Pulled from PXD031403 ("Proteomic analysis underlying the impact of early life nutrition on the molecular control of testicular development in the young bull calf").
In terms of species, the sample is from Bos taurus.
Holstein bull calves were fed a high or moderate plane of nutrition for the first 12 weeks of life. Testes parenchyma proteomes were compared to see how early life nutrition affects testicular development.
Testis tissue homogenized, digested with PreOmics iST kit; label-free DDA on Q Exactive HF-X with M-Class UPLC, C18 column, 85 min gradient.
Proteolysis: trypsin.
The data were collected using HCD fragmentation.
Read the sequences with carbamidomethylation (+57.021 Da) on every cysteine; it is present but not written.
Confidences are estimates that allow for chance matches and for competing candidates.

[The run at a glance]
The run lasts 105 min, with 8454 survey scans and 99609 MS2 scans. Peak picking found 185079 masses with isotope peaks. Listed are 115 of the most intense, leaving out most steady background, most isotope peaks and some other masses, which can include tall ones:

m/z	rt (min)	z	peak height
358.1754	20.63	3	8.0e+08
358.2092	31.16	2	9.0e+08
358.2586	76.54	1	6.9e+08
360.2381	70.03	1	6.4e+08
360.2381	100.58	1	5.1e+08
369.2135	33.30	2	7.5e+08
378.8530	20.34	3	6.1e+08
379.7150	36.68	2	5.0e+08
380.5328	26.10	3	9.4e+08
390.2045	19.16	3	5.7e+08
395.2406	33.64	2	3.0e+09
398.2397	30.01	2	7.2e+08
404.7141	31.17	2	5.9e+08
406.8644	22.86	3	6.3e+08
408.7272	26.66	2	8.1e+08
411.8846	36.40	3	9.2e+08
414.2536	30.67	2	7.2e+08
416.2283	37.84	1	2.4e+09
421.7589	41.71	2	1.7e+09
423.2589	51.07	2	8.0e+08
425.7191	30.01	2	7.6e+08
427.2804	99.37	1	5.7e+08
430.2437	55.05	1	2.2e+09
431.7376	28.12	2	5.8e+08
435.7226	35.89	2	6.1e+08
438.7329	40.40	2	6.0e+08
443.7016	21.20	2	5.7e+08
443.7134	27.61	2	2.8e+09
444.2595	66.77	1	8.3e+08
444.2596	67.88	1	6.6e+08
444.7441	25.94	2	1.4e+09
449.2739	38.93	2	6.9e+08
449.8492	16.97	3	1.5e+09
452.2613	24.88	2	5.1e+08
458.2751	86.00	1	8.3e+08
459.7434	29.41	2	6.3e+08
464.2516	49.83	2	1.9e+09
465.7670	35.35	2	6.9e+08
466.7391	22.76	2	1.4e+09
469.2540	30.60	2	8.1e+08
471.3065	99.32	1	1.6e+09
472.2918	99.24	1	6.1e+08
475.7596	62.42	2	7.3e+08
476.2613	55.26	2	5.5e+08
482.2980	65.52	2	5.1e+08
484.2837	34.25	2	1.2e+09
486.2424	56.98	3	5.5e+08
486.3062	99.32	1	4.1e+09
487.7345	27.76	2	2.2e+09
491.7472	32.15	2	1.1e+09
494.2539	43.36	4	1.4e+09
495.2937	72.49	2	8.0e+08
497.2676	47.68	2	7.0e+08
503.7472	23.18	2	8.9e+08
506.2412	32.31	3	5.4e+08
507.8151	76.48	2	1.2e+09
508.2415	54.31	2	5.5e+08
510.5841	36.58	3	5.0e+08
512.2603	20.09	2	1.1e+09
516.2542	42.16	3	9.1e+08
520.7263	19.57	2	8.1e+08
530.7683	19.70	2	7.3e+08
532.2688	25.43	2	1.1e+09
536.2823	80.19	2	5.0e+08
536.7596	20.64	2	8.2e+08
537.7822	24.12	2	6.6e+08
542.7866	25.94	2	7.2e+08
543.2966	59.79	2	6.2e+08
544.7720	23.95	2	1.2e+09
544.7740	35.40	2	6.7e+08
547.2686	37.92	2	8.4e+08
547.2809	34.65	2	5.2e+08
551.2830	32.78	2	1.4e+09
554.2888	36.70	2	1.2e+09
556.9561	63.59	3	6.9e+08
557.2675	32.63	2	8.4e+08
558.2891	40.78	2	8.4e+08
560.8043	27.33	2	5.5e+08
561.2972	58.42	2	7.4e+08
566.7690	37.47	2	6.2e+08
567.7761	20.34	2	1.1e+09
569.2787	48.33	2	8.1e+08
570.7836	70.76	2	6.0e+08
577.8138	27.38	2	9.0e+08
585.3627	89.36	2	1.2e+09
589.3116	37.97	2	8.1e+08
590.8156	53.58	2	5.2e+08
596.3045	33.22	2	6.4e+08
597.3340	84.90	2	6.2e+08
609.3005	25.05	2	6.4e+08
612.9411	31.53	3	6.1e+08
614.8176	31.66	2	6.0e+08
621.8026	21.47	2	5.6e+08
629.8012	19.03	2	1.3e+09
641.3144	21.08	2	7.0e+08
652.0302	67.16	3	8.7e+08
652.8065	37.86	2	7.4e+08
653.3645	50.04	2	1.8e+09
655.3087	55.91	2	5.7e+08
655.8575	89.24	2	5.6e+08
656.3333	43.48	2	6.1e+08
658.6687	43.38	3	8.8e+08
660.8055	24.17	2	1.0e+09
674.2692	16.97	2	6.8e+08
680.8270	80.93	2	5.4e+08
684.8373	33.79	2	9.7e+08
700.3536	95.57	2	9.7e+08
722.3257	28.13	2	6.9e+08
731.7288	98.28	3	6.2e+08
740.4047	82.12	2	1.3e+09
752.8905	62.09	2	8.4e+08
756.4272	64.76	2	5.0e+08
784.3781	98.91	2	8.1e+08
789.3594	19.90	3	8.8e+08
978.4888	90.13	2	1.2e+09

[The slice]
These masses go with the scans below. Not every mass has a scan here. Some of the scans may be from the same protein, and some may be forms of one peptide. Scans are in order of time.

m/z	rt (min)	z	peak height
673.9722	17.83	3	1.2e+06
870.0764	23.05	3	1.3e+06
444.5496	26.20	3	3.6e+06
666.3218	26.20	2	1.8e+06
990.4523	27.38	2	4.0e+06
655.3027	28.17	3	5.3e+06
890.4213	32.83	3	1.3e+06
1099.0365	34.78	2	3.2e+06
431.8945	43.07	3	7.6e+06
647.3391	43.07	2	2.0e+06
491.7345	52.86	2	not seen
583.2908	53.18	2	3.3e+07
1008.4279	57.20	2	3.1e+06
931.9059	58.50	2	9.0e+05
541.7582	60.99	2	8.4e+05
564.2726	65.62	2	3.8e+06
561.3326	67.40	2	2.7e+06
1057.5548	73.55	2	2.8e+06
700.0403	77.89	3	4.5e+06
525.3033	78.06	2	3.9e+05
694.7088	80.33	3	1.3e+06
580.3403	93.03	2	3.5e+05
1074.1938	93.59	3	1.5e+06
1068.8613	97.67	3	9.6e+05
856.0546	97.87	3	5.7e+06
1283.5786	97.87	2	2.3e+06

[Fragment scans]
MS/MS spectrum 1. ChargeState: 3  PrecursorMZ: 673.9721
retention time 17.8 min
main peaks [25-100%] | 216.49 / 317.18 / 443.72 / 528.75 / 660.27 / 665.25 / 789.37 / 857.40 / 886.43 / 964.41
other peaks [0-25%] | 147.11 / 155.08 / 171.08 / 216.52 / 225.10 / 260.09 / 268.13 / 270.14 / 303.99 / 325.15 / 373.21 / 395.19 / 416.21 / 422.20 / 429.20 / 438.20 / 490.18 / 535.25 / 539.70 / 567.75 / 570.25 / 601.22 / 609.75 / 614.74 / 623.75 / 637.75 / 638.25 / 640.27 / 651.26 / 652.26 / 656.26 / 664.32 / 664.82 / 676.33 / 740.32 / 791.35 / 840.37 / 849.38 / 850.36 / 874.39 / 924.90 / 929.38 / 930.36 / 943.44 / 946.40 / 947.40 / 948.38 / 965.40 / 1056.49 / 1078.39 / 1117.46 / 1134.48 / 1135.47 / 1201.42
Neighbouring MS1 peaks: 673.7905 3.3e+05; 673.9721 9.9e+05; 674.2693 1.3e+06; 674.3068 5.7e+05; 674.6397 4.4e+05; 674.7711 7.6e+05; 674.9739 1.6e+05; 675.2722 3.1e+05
Rank 1: GPP(ox)GPP(ox)GSNGNP(ox)GPP(ox)GSSGAP(ox)GK
Assignment confidence: 60%
Other contenders: GP(ox)PGPP(ox)GSNGNP(ox)GPP(ox)GSSGAP(ox)GK - 10%
Same sequence; the site is what is uncertain.
Source protein: Collagen alpha-1(III) chain (COL3A1, P04258), if the peptide is right
Peak annotations for the first candidate: 147.11 [y1], 317.18 [y3], 676.33 [y8], 789.37 [y9], 395.19 [y9++], 886.43 [y10], 443.72 [y10++], 943.44 [y11], 1056.49 [y12], 528.75 [y12++], 155.08 [b2], 268.13 [b3], 325.15 [b4], 422.20 [b5], 535.25 [b6], 850.36 [b10], 964.41 [b11], 1134.48 [b13], 924.90 [y21-NH3++], 946.40 [b11-H2O], 1117.46 [b13-NH3], 171.08 [int. P(ox)G], 438.20 [int. P(ox)GPP(ox)G]

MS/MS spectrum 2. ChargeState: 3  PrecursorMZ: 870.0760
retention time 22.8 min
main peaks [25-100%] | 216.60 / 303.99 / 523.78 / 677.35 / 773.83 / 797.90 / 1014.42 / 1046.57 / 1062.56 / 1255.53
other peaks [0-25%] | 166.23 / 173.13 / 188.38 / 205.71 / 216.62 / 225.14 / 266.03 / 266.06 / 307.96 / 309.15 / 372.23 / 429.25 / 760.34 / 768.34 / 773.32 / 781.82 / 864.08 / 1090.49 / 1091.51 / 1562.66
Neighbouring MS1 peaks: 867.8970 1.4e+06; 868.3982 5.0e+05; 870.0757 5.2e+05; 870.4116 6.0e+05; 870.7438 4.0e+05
Rank 1: GDRGENGSP(ox)GAP(ox)GAP(ox)GHP(ox)GPPGPVGPAGK
Assignment confidence: 15%
Other contenders: GDRGENGSP(ox)GAP(ox)GAP(ox)GHPGPP(ox)GPVGPAGK - 15%
Same sequence; the site is what is uncertain.
Source protein: Collagen alpha-1(III) chain (COL3A1, P04258), if the peptide is right
Peak annotations for the first candidate: 372.23 [y4], 429.25 [y5], 1046.57 [y12], 523.78 [y12++], 677.35 [y15++], 797.90 [y18++], 773.32 [b8], 1014.42 [b11], 1255.53 [b14], 1562.66 [b17], 781.82 [b17++], 1090.49 [b24++], 864.08 [precursor-H2O+++]

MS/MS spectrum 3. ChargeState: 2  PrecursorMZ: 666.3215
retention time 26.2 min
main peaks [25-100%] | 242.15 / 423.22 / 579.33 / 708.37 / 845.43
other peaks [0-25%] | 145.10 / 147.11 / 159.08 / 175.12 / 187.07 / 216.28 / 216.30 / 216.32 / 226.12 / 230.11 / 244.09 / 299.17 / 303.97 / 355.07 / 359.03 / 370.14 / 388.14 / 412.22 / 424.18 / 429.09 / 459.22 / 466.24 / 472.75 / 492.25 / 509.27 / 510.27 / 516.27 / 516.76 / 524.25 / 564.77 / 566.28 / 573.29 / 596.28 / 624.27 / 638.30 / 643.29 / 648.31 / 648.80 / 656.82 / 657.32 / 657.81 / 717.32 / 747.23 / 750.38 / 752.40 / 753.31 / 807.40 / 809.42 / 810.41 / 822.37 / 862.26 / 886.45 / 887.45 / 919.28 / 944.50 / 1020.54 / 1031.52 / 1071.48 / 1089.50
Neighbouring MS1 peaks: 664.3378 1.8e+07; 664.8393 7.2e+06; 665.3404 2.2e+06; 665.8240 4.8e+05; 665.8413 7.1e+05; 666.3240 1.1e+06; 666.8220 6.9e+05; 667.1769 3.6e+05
Rank 1: GENSVHEIQYR
Assignment confidence: 99%
Source protein: Scavenger receptor cysteine-rich type 1 protein M130 (CD163, A0AAF6Z6S5)
Peak annotations: 175.12 [y1], 466.24 [y3], 579.33 [y4], 708.37 [y5], 845.43 [y6], 423.22 [y6++], 944.50 [y7], 472.75 [y7++], 1031.52 [y8], 516.27 [y8++], 573.29 [y9++], 187.07 [b2], 388.14 [b4], 624.27 [b6], 753.31 [b7], 564.77 [y9-NH3++], 370.14 [b4-H2O], 159.08 [a2], 596.28 [a6], 657.32 [precursor-H2O++], 657.81 [precursor-NH3++], 242.15 [int. IQ], 244.09 [int. EN]

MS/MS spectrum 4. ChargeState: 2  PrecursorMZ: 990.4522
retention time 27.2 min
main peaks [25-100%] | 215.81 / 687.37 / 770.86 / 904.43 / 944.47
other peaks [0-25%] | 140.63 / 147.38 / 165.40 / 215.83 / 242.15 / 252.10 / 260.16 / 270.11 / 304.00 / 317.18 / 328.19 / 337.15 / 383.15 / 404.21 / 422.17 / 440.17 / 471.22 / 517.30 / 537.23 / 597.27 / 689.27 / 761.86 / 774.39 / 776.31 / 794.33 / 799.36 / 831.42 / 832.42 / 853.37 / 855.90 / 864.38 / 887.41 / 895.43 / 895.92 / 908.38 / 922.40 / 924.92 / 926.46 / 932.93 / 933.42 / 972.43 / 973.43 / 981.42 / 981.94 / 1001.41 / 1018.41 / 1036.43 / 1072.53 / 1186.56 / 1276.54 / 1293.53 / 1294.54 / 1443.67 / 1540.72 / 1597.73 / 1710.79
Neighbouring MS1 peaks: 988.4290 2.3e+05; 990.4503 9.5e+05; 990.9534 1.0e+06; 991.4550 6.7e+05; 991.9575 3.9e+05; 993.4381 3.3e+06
Rank 1: DGPP(ox)GPP(ox)GSNGAP(ox)GSP(ox)GISGP(ox)K
Assignment confidence: 75%
Source protein: Collagen alpha-1(III) chain (COL3A1, P04258), if the peptide is right
Peak annotations: 260.16 [y2], 317.18 [y3], 404.21 [y4], 517.30 [y5], 687.37 [y7], 774.39 [y8], 831.42 [y9], 944.47 [y10], 1072.53 [y12], 1186.56 [y13], 1443.67 [y16], 1540.72 [y17], 770.86 [y17++], 1597.73 [y18], 1710.79 [y19], 855.90 [y19++], 904.43 [y20++], 932.93 [y21++], 270.11 [b3], 383.15 [b4], 440.17 [b5], 537.23 [b6], 794.33 [b9], 908.38 [b10], 1036.43 [b12], 1293.53 [b15], 242.15 [y2-H2O], 926.46 [y10-H2O], 761.86 [y17-H2O++], 895.43 [y20-H2O++], 895.92 [y20-NH3++], 252.10 [b3-H2O], 422.17 [b5-H2O], 776.31 [b9-H2O], 1018.41 [b12-H2O], 981.94 [precursor-NH3++], 832.42 [y9 isotope], 933.42 [y21++ isotope], 1294.54 [b15 isotope]

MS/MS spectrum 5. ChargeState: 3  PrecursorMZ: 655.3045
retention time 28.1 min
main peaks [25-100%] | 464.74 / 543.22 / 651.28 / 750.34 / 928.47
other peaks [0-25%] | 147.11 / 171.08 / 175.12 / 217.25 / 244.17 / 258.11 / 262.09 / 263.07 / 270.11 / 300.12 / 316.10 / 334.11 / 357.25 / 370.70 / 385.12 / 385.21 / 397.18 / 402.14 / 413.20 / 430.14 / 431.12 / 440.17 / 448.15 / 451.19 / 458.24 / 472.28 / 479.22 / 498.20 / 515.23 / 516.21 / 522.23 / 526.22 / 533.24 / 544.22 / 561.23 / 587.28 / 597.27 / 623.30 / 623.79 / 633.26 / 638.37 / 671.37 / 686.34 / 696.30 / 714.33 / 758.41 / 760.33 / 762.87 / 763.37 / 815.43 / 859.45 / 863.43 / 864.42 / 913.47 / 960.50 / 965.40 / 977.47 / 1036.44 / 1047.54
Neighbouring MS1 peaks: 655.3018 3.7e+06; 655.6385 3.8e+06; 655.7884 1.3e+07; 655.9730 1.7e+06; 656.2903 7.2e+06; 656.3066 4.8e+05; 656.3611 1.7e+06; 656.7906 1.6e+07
Rank 1: DGPP(ox)GPP(ox)GSNGAP(ox)GSP(ox)GISGPK
Assignment confidence: 35%
Source protein: Collagen alpha-1(III) chain (COL3A1, P04258), if the peptide is right
Peak annotations: 147.11 [y1], 244.17 [y2], 671.37 [y7], 758.41 [y8], 815.43 [y9], 928.47 [y10], 464.74 [y10++], 714.33 [y16++], 762.87 [y17++], 270.11 [b3], 440.17 [b5], 965.40 [b11], 1036.44 [b12], 370.70 [y8-H2O++], 258.11 [int. P(ox)GS], 763.37 [y17++ isotope]

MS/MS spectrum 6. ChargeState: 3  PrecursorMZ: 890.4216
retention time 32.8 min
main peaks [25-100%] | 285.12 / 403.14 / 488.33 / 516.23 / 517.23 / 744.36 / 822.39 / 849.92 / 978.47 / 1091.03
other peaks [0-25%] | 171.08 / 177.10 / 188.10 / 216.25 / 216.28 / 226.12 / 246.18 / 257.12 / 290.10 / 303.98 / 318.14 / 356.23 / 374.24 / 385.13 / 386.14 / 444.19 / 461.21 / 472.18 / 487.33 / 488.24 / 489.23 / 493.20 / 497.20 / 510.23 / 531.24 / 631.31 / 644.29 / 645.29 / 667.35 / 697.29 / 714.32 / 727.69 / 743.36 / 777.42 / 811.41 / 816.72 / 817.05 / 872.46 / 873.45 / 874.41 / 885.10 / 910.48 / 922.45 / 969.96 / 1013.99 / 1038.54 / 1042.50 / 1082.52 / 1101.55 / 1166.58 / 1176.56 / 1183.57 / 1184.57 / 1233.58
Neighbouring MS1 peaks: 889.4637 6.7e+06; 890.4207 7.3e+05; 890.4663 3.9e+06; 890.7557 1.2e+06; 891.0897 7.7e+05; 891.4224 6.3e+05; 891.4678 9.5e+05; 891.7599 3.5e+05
Rank 1: GFP(ox)GNPGAP(ox)GSP(ox)GPAGHQGAVGSP(ox)GPAGPR
Assignment confidence: 30%
Source protein: Collagen alpha-1(III) chain (COL3A1, P04258), if the peptide is right
Peak annotations: 667.35 [y7], 811.41 [y9], 910.48 [y10], 1038.54 [y12], 1166.58 [y13], 849.92 [y19++], 978.47 [y22++], 1013.99 [y23++], 1042.50 [y24++], 1091.03 [y25++], 1176.56 [y27++], 822.39 [y28+++], 318.14 [b3], 714.32 [b8], 969.96 [y22-NH3++], 1082.52 [y25-NH3++], 472.18 [b5-NH3], 697.29 [b8-NH3], 177.10 [a2], 226.12 [int. PGA], 257.12 [int. QGA], 285.12 [int. P(ox)GN], 510.23 [int. P(ox)GNPGA]

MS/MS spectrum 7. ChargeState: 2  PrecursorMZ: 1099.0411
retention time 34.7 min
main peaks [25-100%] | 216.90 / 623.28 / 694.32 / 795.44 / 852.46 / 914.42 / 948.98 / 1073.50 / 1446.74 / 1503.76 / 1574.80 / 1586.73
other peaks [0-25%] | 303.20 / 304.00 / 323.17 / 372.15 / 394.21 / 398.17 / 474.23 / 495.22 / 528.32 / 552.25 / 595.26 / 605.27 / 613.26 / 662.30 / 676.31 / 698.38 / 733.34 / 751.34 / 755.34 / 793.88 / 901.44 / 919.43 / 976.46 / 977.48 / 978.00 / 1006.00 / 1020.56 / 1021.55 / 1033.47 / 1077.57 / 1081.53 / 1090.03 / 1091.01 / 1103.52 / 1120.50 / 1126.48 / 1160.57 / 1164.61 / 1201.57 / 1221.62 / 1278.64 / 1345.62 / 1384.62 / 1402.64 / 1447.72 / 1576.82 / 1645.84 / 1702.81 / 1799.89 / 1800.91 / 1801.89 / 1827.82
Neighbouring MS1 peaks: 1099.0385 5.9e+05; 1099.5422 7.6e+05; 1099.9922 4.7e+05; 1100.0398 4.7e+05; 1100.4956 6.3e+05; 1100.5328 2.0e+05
Rank 1: GEGGPPGAAGPAGGSGPAGPP(ox)GPQGVK
Assignment confidence: 75%
Source protein: Collagen alpha-1(III) chain (COL3A1, P04258), if the peptide is right
Peak annotations: 303.20 [y3], 528.32 [y5], 698.38 [y7], 795.44 [y8], 852.46 [y9], 1020.56 [y11], 1077.57 [y12], 1164.61 [y13], 1221.62 [y14], 1278.64 [y15], 1446.74 [y17], 1503.76 [y18], 1574.80 [y19], 1645.84 [y20], 1799.89 [y22], 948.98 [y23++], 977.48 [y24++], 1006.00 [y25++], 398.17 [b5], 495.22 [b6], 552.25 [b7], 623.28 [b8], 694.32 [b9], 751.34 [b10], 919.43 [b12], 976.46 [b13], 1033.47 [b14], 1120.50 [b15], 1345.62 [b18], 1402.64 [b19], 605.27 [b8-H2O], 676.31 [b9-H2O], 733.34 [b10-H2O], 1384.62 [b19-H2O], 1090.03 [precursor-H2O++], 323.17 [int. PPGA], 394.21 [int. PPGAA]

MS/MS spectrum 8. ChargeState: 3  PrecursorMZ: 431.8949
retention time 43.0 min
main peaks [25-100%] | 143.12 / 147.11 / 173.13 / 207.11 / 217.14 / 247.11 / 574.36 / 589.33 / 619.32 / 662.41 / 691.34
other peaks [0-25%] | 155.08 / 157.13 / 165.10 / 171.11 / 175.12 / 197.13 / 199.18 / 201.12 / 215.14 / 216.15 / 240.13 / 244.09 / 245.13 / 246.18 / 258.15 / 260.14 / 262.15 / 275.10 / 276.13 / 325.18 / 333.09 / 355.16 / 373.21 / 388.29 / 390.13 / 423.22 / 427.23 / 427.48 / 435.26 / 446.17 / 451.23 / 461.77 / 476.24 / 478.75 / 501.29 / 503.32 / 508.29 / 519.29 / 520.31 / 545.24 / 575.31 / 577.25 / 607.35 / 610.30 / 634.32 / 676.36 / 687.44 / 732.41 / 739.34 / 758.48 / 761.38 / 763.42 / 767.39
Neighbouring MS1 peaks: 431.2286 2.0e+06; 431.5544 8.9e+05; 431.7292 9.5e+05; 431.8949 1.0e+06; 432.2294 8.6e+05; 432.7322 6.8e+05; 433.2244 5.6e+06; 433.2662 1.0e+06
Rank 1: EYDQALADLKK
Assignment confidence: 90%
Source protein: Peptidyl-prolyl cis-trans isomerase D (PPID, P26882)
Peak annotations: 147.11 [y1], 388.29 [y3], 503.32 [y4], 574.36 [y5], 687.44 [y6], 758.48 [y7], 501.29 [y9++], 435.26 [y8-NH3++], 275.10 [b2-H2O], 390.13 [b3-H2O]

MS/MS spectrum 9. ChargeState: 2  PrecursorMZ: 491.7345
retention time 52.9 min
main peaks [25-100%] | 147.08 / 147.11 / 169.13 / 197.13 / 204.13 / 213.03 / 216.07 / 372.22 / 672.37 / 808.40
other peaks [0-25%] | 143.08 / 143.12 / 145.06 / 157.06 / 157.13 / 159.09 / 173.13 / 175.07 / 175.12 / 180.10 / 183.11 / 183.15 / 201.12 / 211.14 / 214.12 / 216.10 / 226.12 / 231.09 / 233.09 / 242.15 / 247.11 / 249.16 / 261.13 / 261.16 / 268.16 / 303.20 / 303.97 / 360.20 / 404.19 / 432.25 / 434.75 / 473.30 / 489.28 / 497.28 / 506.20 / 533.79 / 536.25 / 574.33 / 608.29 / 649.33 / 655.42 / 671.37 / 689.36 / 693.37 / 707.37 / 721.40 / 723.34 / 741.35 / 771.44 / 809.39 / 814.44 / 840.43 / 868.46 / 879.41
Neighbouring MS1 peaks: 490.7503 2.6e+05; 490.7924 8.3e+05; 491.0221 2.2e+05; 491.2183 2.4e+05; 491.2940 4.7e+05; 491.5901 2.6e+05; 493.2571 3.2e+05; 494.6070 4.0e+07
Rank 1: SSDGFWVGK
Assignment confidence: 99%
Source protein: Ubiquitin carboxyl-terminal hydrolase 48 (USP48, A0AAA9TUA9)
Peak annotations: 147.11 [y1], 204.13 [y2], 303.20 [y3], 489.28 [y4], 693.37 [y6], 808.40 [y7], 175.07 [b2], 157.06 [b2-H2O], 147.08 [a2], 159.09 [W immonium]

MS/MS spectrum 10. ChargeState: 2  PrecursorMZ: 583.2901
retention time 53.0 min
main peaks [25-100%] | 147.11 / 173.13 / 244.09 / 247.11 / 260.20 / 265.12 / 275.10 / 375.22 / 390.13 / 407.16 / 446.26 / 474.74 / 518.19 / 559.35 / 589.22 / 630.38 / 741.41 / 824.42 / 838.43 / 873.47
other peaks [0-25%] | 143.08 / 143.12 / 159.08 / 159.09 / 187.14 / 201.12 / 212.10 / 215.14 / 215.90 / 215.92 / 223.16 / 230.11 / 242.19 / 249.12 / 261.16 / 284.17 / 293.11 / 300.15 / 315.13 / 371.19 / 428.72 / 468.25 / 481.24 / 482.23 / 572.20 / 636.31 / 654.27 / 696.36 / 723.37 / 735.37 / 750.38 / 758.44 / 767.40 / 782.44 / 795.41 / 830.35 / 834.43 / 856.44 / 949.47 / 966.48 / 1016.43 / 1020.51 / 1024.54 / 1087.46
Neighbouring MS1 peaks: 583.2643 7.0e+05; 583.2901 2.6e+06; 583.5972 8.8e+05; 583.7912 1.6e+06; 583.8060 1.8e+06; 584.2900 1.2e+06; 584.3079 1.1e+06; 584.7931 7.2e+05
Against scan 8, the neutral mass is about 128.10 Da lighter. Recurring here: scan 8's y1. Shifted by that mass: scan 8's y3 to 260.20 (y2 here), y4 to 375.22 (y3 here), y5 to 446.26 (y4 here), y6 to 559.35 (y5 here), y7 to 630.38 (y6 here).
Rank 1: EYDQALADLK
Assignment confidence: 99%
Source protein: Peptidyl-prolyl cis-trans isomerase D (PPID, P26882)
Peak annotations: 147.11 [y1], 260.20 [y2], 375.22 [y3], 446.26 [y4], 559.35 [y5], 630.38 [y6], 758.44 [y7], 873.47 [y8], 293.11 [b2], 242.19 [y2-H2O], 741.41 [y7-NH3], 856.44 [y8-NH3], 428.72 [y8-NH3++], 275.10 [b2-H2O], 390.13 [b3-H2O], 518.19 [b4-H2O], 589.22 [b5-H2O], 265.12 [a2], 244.09 [int. DQ], 300.15 [int. LAD], 315.13 [int. DQA], 371.19 [int. ALAD], 407.16 [int. YDQ]

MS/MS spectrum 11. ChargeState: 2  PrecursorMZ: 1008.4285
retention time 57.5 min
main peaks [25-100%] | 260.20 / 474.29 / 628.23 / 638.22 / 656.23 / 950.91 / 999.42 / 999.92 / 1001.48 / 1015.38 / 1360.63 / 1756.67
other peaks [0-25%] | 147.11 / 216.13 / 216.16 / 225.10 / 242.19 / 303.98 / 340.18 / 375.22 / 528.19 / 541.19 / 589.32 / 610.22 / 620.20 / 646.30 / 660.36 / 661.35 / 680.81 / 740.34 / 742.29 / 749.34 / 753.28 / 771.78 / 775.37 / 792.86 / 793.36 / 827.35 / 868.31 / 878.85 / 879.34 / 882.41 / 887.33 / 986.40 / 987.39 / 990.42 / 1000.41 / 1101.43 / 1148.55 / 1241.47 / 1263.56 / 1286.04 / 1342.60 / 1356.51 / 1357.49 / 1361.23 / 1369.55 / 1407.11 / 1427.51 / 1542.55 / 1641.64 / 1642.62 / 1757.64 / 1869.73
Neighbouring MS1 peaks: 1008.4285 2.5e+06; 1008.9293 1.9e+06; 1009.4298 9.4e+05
Rank 1: DGSGDSHPDFPEDADVDLK
Assignment confidence: 99%
Source protein: Peptidyl-prolyl cis-trans isomerase D (PPID, P26882)
Peak annotations: 147.11 [y1], 260.20 [y2], 375.22 [y3], 474.29 [y4], 589.32 [y5], 660.36 [y6], 775.37 [y7], 1001.48 [y9], 1148.55 [y10], 1263.56 [y11], 1360.63 [y12], 680.81 [y12++], 749.34 [y13++], 792.86 [y14++], 950.91 [y18++], 656.23 [b7], 753.28 [b8], 868.31 [b9], 1015.38 [b10], 1241.47 [b12], 1356.51 [b13], 1427.51 [b14], 1542.55 [b15], 771.78 [b15++], 1641.64 [b16], 1756.67 [b17], 1869.73 [b18], 242.19 [y2-H2O], 1342.60 [y12-H2O], 740.34 [y13-H2O++], 638.22 [b7-H2O], 628.23 [a7], 999.42 [precursor-H2O++], 999.92 [precursor-NH3++], 225.10 [int. SH], 528.19 [int. PEDAD]

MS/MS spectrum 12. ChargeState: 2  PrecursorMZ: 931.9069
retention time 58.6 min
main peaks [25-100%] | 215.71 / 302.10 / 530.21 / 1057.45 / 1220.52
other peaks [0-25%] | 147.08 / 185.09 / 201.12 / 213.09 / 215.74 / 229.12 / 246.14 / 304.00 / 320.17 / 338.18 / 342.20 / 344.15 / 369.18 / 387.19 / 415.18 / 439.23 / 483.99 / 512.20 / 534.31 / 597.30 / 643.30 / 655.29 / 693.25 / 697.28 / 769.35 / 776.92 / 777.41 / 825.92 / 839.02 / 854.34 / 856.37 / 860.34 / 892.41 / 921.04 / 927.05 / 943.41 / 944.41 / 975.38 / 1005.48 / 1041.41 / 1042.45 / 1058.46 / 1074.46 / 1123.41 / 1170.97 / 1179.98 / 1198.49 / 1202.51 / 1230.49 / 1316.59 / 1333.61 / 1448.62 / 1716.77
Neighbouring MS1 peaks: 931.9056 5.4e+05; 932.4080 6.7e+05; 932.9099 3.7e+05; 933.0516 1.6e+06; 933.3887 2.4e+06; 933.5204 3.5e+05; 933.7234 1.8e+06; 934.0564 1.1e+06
Rank 1: ADDLDLYNSSGDHVDVQ
Assignment confidence: 99%
Source protein: Scavenger receptor cysteine-rich type 1 protein M130 (CD163, A0AAF6Z6S5)
Peak annotations: 147.08 [y1], 246.14 [y2], 597.30 [y5], 769.35 [y7], 856.37 [y8], 943.41 [y9], 1057.45 [y10], 1220.52 [y11], 1333.61 [y12], 1448.62 [y13], 302.10 [b3], 415.18 [b4], 530.21 [b5], 643.30 [b6], 1716.77 [b16], 229.12 [y2-NH3], 344.15 [y3-NH3], 1202.51 [y11-H2O], 1316.59 [y12-NH3], 512.20 [b5-H2O], 387.19 [a4], 342.20 [int. LDL], 944.41 [y9 isotope]

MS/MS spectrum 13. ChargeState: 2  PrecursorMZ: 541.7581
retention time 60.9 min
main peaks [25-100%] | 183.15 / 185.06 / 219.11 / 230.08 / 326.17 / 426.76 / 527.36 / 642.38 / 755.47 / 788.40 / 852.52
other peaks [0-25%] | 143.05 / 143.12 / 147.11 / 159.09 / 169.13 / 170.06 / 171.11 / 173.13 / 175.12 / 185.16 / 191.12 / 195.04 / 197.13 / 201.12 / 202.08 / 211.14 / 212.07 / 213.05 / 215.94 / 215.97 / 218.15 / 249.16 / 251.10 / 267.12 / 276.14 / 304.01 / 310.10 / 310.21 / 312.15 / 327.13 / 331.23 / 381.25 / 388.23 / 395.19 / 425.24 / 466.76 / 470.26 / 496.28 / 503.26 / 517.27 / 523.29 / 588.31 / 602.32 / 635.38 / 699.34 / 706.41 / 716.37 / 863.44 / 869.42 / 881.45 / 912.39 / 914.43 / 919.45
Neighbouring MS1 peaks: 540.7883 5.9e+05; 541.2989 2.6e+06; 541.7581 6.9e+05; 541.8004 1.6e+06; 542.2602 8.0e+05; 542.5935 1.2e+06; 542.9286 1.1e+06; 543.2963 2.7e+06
Rank 1: YMWVDNVR
Assignment confidence: 90%
Source protein: Scavenger receptor cysteine-rich type 1 protein M130 (CD163, A0AAF6Z6S5)
Peak annotations: 175.12 [y1], 388.23 [y3], 503.26 [y4], 602.32 [y5], 788.40 [y6], 919.45 [y7], 267.12 [a2], 159.09 [W immonium]
Probable second peptide in the scan: DNPLDPVLAK, charge 2, m/z 541.30; its peaks: 147.11 [y1], 218.15 [y2], 230.08 [b2], 327.13 [b3], 331.23 [y3], 527.36 [y5], 642.38 [y6], 755.47 [y7], 852.52 [y8]

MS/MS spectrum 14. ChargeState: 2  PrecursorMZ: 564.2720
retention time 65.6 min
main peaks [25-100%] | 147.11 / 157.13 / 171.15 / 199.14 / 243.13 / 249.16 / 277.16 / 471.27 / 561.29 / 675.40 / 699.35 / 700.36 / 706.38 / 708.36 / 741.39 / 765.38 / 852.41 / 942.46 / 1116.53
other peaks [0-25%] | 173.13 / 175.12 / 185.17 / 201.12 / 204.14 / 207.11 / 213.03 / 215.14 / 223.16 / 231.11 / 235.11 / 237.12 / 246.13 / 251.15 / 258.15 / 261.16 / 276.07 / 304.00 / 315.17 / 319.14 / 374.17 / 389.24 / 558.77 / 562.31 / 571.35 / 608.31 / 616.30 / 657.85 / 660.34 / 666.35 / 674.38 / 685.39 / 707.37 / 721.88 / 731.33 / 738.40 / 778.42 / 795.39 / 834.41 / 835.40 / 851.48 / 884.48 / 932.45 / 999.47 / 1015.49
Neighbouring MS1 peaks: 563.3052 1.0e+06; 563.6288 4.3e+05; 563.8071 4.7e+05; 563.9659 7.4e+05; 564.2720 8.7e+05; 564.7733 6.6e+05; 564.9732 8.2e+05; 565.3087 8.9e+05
Rank 1: GAFSGFGDLEK
Assignment confidence: 99%
Source protein: Follicle-stimulating hormone receptor (FSHR, P35376)
Peak annotations: 147.11 [y1], 389.24 [y3], 561.29 [y5], 708.36 [y6], 765.38 [y7], 852.41 [y8], 999.47 [y9], 258.15 [y2-H2O], 834.41 [y8-H2O]

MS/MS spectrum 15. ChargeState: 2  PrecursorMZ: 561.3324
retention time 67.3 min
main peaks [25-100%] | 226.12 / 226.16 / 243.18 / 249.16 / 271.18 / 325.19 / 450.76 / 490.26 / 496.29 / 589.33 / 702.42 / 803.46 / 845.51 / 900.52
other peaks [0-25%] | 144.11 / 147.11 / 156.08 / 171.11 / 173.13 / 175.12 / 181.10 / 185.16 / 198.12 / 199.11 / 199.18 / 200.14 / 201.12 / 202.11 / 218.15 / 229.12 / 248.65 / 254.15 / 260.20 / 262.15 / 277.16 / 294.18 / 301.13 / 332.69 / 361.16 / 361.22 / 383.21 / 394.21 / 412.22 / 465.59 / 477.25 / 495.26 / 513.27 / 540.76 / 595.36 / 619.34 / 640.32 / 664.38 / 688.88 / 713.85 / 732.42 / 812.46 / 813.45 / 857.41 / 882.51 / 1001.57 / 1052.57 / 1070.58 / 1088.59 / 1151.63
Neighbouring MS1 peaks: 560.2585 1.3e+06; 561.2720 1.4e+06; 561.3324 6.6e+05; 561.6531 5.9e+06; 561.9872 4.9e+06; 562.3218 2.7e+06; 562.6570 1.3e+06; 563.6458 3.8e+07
Rank 1: YLLISNTGIK
Assignment confidence: 90%
Source protein: Follicle-stimulating hormone receptor (FSHR, P35376)
Peak annotations: 147.11 [y1], 260.20 [y2], 619.34 [y6], 732.42 [y7], 845.51 [y8], 277.16 [b2], 249.16 [a2]

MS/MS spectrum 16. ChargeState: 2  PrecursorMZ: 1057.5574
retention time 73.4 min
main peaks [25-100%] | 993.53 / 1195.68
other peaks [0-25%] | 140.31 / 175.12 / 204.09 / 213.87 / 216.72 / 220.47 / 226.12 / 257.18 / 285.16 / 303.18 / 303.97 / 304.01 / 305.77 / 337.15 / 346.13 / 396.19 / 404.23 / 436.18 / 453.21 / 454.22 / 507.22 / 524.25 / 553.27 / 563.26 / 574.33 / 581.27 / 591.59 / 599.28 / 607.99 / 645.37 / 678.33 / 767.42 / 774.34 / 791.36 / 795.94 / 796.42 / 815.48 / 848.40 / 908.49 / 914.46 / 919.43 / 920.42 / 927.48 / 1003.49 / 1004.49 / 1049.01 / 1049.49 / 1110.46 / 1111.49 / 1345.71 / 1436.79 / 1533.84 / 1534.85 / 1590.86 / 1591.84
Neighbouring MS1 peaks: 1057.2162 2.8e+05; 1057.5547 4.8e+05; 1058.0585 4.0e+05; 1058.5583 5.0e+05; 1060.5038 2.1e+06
Rank 1: GAP(ox)GPQGPP(ox)GAP(ox)GPLGIAGLTGAR
Assignment confidence: 65%
Source protein: Collagen alpha-1(III) chain (COL3A1, P04258), if the peptide is right
Peak annotations: 175.12 [y1], 303.18 [y3], 404.23 [y4], 574.33 [y6], 645.37 [y7], 815.48 [y9], 1195.68 [y13], 1436.79 [y16], 1533.84 [y17], 767.42 [y17++], 1590.86 [y18], 795.94 [y18++], 908.49 [y20++], 993.53 [y22++], 396.19 [b5], 524.25 [b6], 581.27 [b7], 678.33 [b8], 791.36 [b9], 848.40 [b10], 919.43 [b11], 507.22 [b6-NH3], 563.26 [b7-H2O], 774.34 [b9-NH3], 226.12 [int. PQ], 453.21 [int. P(ox)GPQG], 1534.85 [y17 isotope]

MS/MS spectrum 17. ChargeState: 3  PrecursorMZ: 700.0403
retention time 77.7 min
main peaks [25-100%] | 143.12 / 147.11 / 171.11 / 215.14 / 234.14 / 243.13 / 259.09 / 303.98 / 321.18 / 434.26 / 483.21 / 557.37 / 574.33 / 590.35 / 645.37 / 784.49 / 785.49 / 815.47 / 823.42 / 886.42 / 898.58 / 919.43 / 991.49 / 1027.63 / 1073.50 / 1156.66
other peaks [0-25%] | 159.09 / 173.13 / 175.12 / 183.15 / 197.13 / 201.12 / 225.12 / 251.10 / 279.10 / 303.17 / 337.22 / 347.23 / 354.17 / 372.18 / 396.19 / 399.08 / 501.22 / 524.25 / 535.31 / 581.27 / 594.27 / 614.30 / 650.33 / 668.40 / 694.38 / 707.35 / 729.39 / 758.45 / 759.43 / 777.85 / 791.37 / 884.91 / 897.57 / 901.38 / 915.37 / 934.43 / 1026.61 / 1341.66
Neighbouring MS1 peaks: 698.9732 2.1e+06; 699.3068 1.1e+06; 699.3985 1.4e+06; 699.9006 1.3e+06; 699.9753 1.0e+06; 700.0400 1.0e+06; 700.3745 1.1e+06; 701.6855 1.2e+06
Rank 1: GAP(ox)GPQGPP(ox)GAPGPLGIAGLTGAR
Assignment confidence: 65%
Source protein: Collagen alpha-1(III) chain (COL3A1, P04258), if the peptide is right
Peak annotations: 175.12 [y1], 303.17 [y3], 574.33 [y6], 645.37 [y7], 758.45 [y8], 815.47 [y9], 590.35 [y13++], 759.43 [y17++], 396.19 [b5], 524.25 [b6], 581.27 [b7], 791.37 [b9], 919.43 [b11], 1073.50 [b13]

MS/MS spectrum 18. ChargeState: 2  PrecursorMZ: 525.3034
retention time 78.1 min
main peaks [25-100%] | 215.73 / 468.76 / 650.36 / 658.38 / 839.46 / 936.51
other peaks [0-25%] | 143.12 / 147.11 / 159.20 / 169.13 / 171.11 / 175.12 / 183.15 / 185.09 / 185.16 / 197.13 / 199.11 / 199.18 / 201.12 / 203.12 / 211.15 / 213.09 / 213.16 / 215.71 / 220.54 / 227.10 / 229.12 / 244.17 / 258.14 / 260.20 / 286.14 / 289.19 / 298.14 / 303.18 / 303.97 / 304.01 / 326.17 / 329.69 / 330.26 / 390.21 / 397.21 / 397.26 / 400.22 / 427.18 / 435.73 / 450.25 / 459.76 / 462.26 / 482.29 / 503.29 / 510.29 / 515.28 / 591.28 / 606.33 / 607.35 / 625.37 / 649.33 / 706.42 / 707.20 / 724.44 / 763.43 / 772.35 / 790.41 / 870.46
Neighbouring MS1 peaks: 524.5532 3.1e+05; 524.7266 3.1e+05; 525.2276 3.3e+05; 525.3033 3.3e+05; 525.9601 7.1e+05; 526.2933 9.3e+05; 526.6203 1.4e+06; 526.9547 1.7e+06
Rank 1: DIPVDLHLK
Assignment confidence: 90%
Source protein: Bardet-Biedl syndrome 2 protein homolog (BBS2, Q32L13)
Peak annotations: 147.11 [y1], 260.20 [y2], 397.26 [y3], 625.37 [y5], 724.44 [y6], 229.12 [b2], 326.17 [b3], 790.41 [b7], 706.42 [y6-H2O], 201.12 [a2]

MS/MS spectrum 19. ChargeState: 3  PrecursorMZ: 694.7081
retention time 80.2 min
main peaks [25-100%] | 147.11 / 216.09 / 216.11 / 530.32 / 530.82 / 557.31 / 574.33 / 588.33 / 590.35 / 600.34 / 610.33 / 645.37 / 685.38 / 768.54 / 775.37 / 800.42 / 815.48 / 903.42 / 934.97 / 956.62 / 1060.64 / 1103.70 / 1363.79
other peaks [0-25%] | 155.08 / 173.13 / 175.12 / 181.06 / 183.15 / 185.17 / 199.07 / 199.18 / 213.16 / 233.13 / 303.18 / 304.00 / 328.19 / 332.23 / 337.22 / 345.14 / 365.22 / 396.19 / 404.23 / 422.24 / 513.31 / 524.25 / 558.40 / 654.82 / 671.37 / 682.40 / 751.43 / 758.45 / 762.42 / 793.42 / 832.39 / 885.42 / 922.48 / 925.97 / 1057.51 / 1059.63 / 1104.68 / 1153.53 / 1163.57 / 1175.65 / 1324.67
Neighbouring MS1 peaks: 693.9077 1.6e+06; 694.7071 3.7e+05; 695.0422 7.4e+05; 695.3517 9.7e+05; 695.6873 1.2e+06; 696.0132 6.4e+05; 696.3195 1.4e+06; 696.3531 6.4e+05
Rank 1: GAP(ox)GPQGPPGAPGPLGIAGLTGAR
Assignment confidence: 65%
Source protein: Collagen alpha-1(III) chain (COL3A1, P04258), if the peptide is right
Peak annotations: 175.12 [y1], 303.18 [y3], 404.23 [y4], 574.33 [y6], 645.37 [y7], 758.45 [y8], 815.48 [y9], 513.31 [y11++], 590.35 [y13++], 751.43 [y17++], 396.19 [b5], 524.25 [b6], 775.37 [b9], 832.39 [b10], 903.42 [b11], 1057.51 [b13], 1324.67 [b16], 557.31 [y6-NH3], 885.42 [b11-H2O], 365.22 [int. PGPL], 422.24 [int. PGPLG]

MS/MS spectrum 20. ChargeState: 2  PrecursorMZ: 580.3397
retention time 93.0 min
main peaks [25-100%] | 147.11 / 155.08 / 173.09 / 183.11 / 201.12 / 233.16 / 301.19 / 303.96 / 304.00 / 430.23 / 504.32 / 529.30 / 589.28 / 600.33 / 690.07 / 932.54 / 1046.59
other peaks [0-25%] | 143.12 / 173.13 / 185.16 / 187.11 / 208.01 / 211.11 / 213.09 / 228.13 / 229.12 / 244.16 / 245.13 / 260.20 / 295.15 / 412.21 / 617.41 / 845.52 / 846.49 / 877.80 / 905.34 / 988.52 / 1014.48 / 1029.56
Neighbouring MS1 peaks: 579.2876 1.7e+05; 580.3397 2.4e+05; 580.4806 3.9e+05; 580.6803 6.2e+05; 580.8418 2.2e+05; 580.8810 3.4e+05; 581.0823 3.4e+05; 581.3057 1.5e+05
Rank 1: INSDLLPFIK
Assignment confidence: 99%
Source protein: Decaprenyl diphosphate synthase subunit 2 (PDSS2, A0AAA9TEG6)
Peak annotations: 147.11 [y1], 260.20 [y2], 504.32 [y4], 617.41 [y5], 845.52 [y7], 932.54 [y8], 1046.59 [y9], 228.13 [b2], 1029.56 [y9-NH3], 211.11 [b2-NH3]

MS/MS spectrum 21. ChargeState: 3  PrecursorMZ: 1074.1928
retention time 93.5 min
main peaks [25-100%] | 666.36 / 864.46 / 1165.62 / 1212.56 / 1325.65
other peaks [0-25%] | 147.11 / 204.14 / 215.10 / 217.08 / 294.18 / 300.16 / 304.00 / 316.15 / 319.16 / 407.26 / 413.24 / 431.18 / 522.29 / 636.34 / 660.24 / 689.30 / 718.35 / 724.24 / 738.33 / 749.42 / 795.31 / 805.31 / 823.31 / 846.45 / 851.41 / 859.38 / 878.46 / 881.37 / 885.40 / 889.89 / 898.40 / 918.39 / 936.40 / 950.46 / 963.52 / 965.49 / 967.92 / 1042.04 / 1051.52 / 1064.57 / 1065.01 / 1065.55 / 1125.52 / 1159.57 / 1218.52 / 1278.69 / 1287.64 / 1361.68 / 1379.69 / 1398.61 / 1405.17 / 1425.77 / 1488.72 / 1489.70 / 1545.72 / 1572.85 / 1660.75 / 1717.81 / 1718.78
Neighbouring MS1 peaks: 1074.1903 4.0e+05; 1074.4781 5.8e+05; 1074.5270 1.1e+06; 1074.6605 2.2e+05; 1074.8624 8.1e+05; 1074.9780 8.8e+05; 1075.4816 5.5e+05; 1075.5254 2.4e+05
Rank 1: EGLLSM(ox)ANAGSNTNGSQFFITTVPTPHLDGK
Assignment confidence: 99%
Source protein: Peptidyl-prolyl cis-trans isomerase D (PPID, P26882)
Peak annotations: 147.11 [y1], 204.14 [y2], 319.16 [y3], 666.36 [y6], 864.46 [y8], 963.52 [y9], 1064.57 [y10], 1165.62 [y11], 1278.69 [y12], 1425.77 [y13], 1572.85 [y14], 1159.57 [y22++], 1287.64 [y25++], 300.16 [b3], 413.24 [b4], 718.35 [b7], 846.45 [y8-H2O], 885.40 [b9-H2O]

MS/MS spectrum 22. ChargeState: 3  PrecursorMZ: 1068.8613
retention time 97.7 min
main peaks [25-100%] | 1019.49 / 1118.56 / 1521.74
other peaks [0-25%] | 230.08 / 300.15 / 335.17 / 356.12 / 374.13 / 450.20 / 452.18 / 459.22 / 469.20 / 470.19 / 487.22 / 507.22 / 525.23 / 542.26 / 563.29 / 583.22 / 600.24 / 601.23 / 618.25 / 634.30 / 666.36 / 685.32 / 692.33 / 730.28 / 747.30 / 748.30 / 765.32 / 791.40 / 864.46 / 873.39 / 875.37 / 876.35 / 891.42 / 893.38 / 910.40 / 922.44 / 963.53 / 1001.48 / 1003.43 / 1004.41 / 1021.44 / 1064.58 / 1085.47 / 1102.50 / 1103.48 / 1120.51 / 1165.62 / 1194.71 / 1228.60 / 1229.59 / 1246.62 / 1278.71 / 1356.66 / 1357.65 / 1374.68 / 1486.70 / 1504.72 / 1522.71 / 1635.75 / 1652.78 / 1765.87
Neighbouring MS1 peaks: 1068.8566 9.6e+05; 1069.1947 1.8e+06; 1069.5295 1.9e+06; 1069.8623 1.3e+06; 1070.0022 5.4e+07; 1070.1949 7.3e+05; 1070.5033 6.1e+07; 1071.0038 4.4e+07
Relative to scan 21, the neutral mass is about 15.99 Da lighter. Shared peaks include scan 21's b3, y6, y8, y9, y10, y11 and y12.
Rank 1: EGLLSMANAGSNTNGSQFFITTVPTPHLDGK
Assignment confidence: 60%
Source protein: Peptidyl-prolyl cis-trans isomerase D (PPID, P26882), if the peptide is right
Peak annotations: 666.36 [y6], 864.46 [y8], 963.53 [y9], 1064.58 [y10], 1165.62 [y11], 1278.71 [y12], 300.15 [b3]

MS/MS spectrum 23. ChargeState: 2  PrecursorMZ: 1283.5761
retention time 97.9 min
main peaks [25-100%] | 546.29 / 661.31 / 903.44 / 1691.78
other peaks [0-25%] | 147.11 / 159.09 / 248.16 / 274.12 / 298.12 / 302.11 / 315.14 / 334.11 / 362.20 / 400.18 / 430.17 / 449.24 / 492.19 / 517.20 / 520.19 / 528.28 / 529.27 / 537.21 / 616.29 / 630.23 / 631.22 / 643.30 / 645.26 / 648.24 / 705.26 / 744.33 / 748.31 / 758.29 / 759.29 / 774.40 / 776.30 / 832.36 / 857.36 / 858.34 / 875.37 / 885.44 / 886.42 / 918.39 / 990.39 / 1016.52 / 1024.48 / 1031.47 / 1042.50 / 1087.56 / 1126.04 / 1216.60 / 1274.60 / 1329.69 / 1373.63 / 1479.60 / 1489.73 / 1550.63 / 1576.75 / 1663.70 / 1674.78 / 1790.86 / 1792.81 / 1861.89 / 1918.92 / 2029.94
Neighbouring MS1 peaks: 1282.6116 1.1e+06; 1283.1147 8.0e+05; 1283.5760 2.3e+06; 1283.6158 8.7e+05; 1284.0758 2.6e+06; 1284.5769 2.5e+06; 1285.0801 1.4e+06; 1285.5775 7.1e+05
Rank 1: MSDWQGAVDSCLEALEIDPSNTK
Assignment confidence: 99%
Source protein: Peptidyl-prolyl cis-trans isomerase D (PPID, P26882)
Peak annotations: 147.11 [y1], 248.16 [y2], 362.20 [y3], 449.24 [y4], 546.29 [y5], 661.31 [y6], 774.40 [y7], 903.44 [y8], 1016.52 [y9], 1087.56 [y10], 1216.60 [y11], 1329.69 [y12], 1489.73 [y13], 1576.75 [y14], 1691.78 [y15], 1790.86 [y16], 1861.89 [y17], 1918.92 [y18], 334.11 [b3], 520.19 [b4], 648.24 [b5], 705.26 [b6], 776.30 [b7], 875.37 [b8], 990.39 [b9], 1479.60 [b13], 1550.63 [b14], 1663.70 [b15], 528.28 [y5-H2O], 529.27 [y5-NH3], 643.30 [y6-H2O], 885.44 [y8-H2O], 886.42 [y8-NH3], 2029.94 [y19-NH3], 630.23 [b5-H2O], 758.29 [b7-H2O], 857.36 [b8-H2O], 858.34 [b8-NH3], 492.19 [a4], 748.31 [a7], 274.12 [int. CL], 302.11 [int. DW], 315.14 [int. WQ], 400.18 [int. PSNT], 430.17 [int. DWQ], 517.20 [int. SDWQ], 159.09 [W immonium]

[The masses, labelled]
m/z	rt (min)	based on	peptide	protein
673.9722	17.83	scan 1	GPP(ox)GPP(ox)GSNGNP(ox)GPP(ox)GSSGAP(ox)GK (uncertain)	COL3A1, if the peptide is right
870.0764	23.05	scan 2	GDRGENGSP(ox)GAP(ox)GAP(ox)GHP(ox)GPPGPVGPAGK (only a guess)	COL3A1, if the peptide is right
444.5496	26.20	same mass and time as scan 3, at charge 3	GENSVHEIQYR	CD163
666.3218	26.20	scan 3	GENSVHEIQYR	CD163
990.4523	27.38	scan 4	DGPP(ox)GPP(ox)GSNGAP(ox)GSP(ox)GISGP(ox)K (uncertain)	COL3A1, if the peptide is right
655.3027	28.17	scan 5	DGPP(ox)GPP(ox)GSNGAP(ox)GSP(ox)GISGPK (only a guess)	COL3A1, if the peptide is right
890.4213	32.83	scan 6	GFP(ox)GNPGAP(ox)GSP(ox)GPAGHQGAVGSP(ox)GPAGPR (only a guess)	COL3A1, if the peptide is right
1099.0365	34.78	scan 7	GEGGPPGAAGPAGGSGPAGPP(ox)GPQGVK (uncertain)	COL3A1, if the peptide is right
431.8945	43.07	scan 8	EYDQALADLKK	PPID
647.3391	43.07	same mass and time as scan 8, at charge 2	EYDQALADLKK	PPID
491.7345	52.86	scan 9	SSDGFWVGK	USP48
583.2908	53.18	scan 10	EYDQALADLK	PPID
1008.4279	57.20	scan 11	DGSGDSHPDFPEDADVDLK	PPID
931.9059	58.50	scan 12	ADDLDLYNSSGDHVDVQ	CD163
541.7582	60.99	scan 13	YMWVDNVR	CD163
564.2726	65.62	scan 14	GAFSGFGDLEK	FSHR
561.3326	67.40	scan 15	YLLISNTGIK	FSHR
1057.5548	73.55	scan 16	GAP(ox)GPQGPP(ox)GAP(ox)GPLGIAGLTGAR (uncertain)	COL3A1, if the peptide is right
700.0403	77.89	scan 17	GAP(ox)GPQGPP(ox)GAPGPLGIAGLTGAR (uncertain)	COL3A1, if the peptide is right
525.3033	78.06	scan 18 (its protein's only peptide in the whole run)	DIPVDLHLK	BBS2 (rests on one peptide)
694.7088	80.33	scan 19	GAP(ox)GPQGPPGAPGPLGIAGLTGAR (uncertain)	COL3A1, if the peptide is right
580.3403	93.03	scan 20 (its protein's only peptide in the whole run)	INSDLLPFIK	PDSS2 (rests on one peptide)
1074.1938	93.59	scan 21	EGLLSM(ox)ANAGSNTNGSQFFITTVPTPHLDGK	PPID
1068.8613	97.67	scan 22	EGLLSMANAGSNTNGSQFFITTVPTPHLDGK (uncertain)	PPID, if the peptide is right
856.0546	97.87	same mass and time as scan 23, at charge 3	MSDWQGAVDSCLEALEIDPSNTK	PPID
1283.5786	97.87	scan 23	MSDWQGAVDSCLEALEIDPSNTK	PPID

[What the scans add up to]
- Scans 3, 12 and 13: 3 peptides of Scavenger receptor cysteine-rich type 1 protein M130 (CD163, A0AAF6Z6S5). These scans cover residues 881-888, 1028-1038 and 1046-1062 of its 1062 residues.
- Scans 8, 10, 11, 21 and 23: 5 peptides of Peptidyl-prolyl cis-trans isomerase D (PPID, P26882). These scans cover residues 115-145, 196-214, 286-308 and 322-332 of its 370 residues. Scan 22 may belong here too.
- Scans 14 and 15: 2 peptides of Follicle-stimulating hormone receptor (FSHR, P35376). These scans cover residues 64-74 and 124-133 of its 695 residues.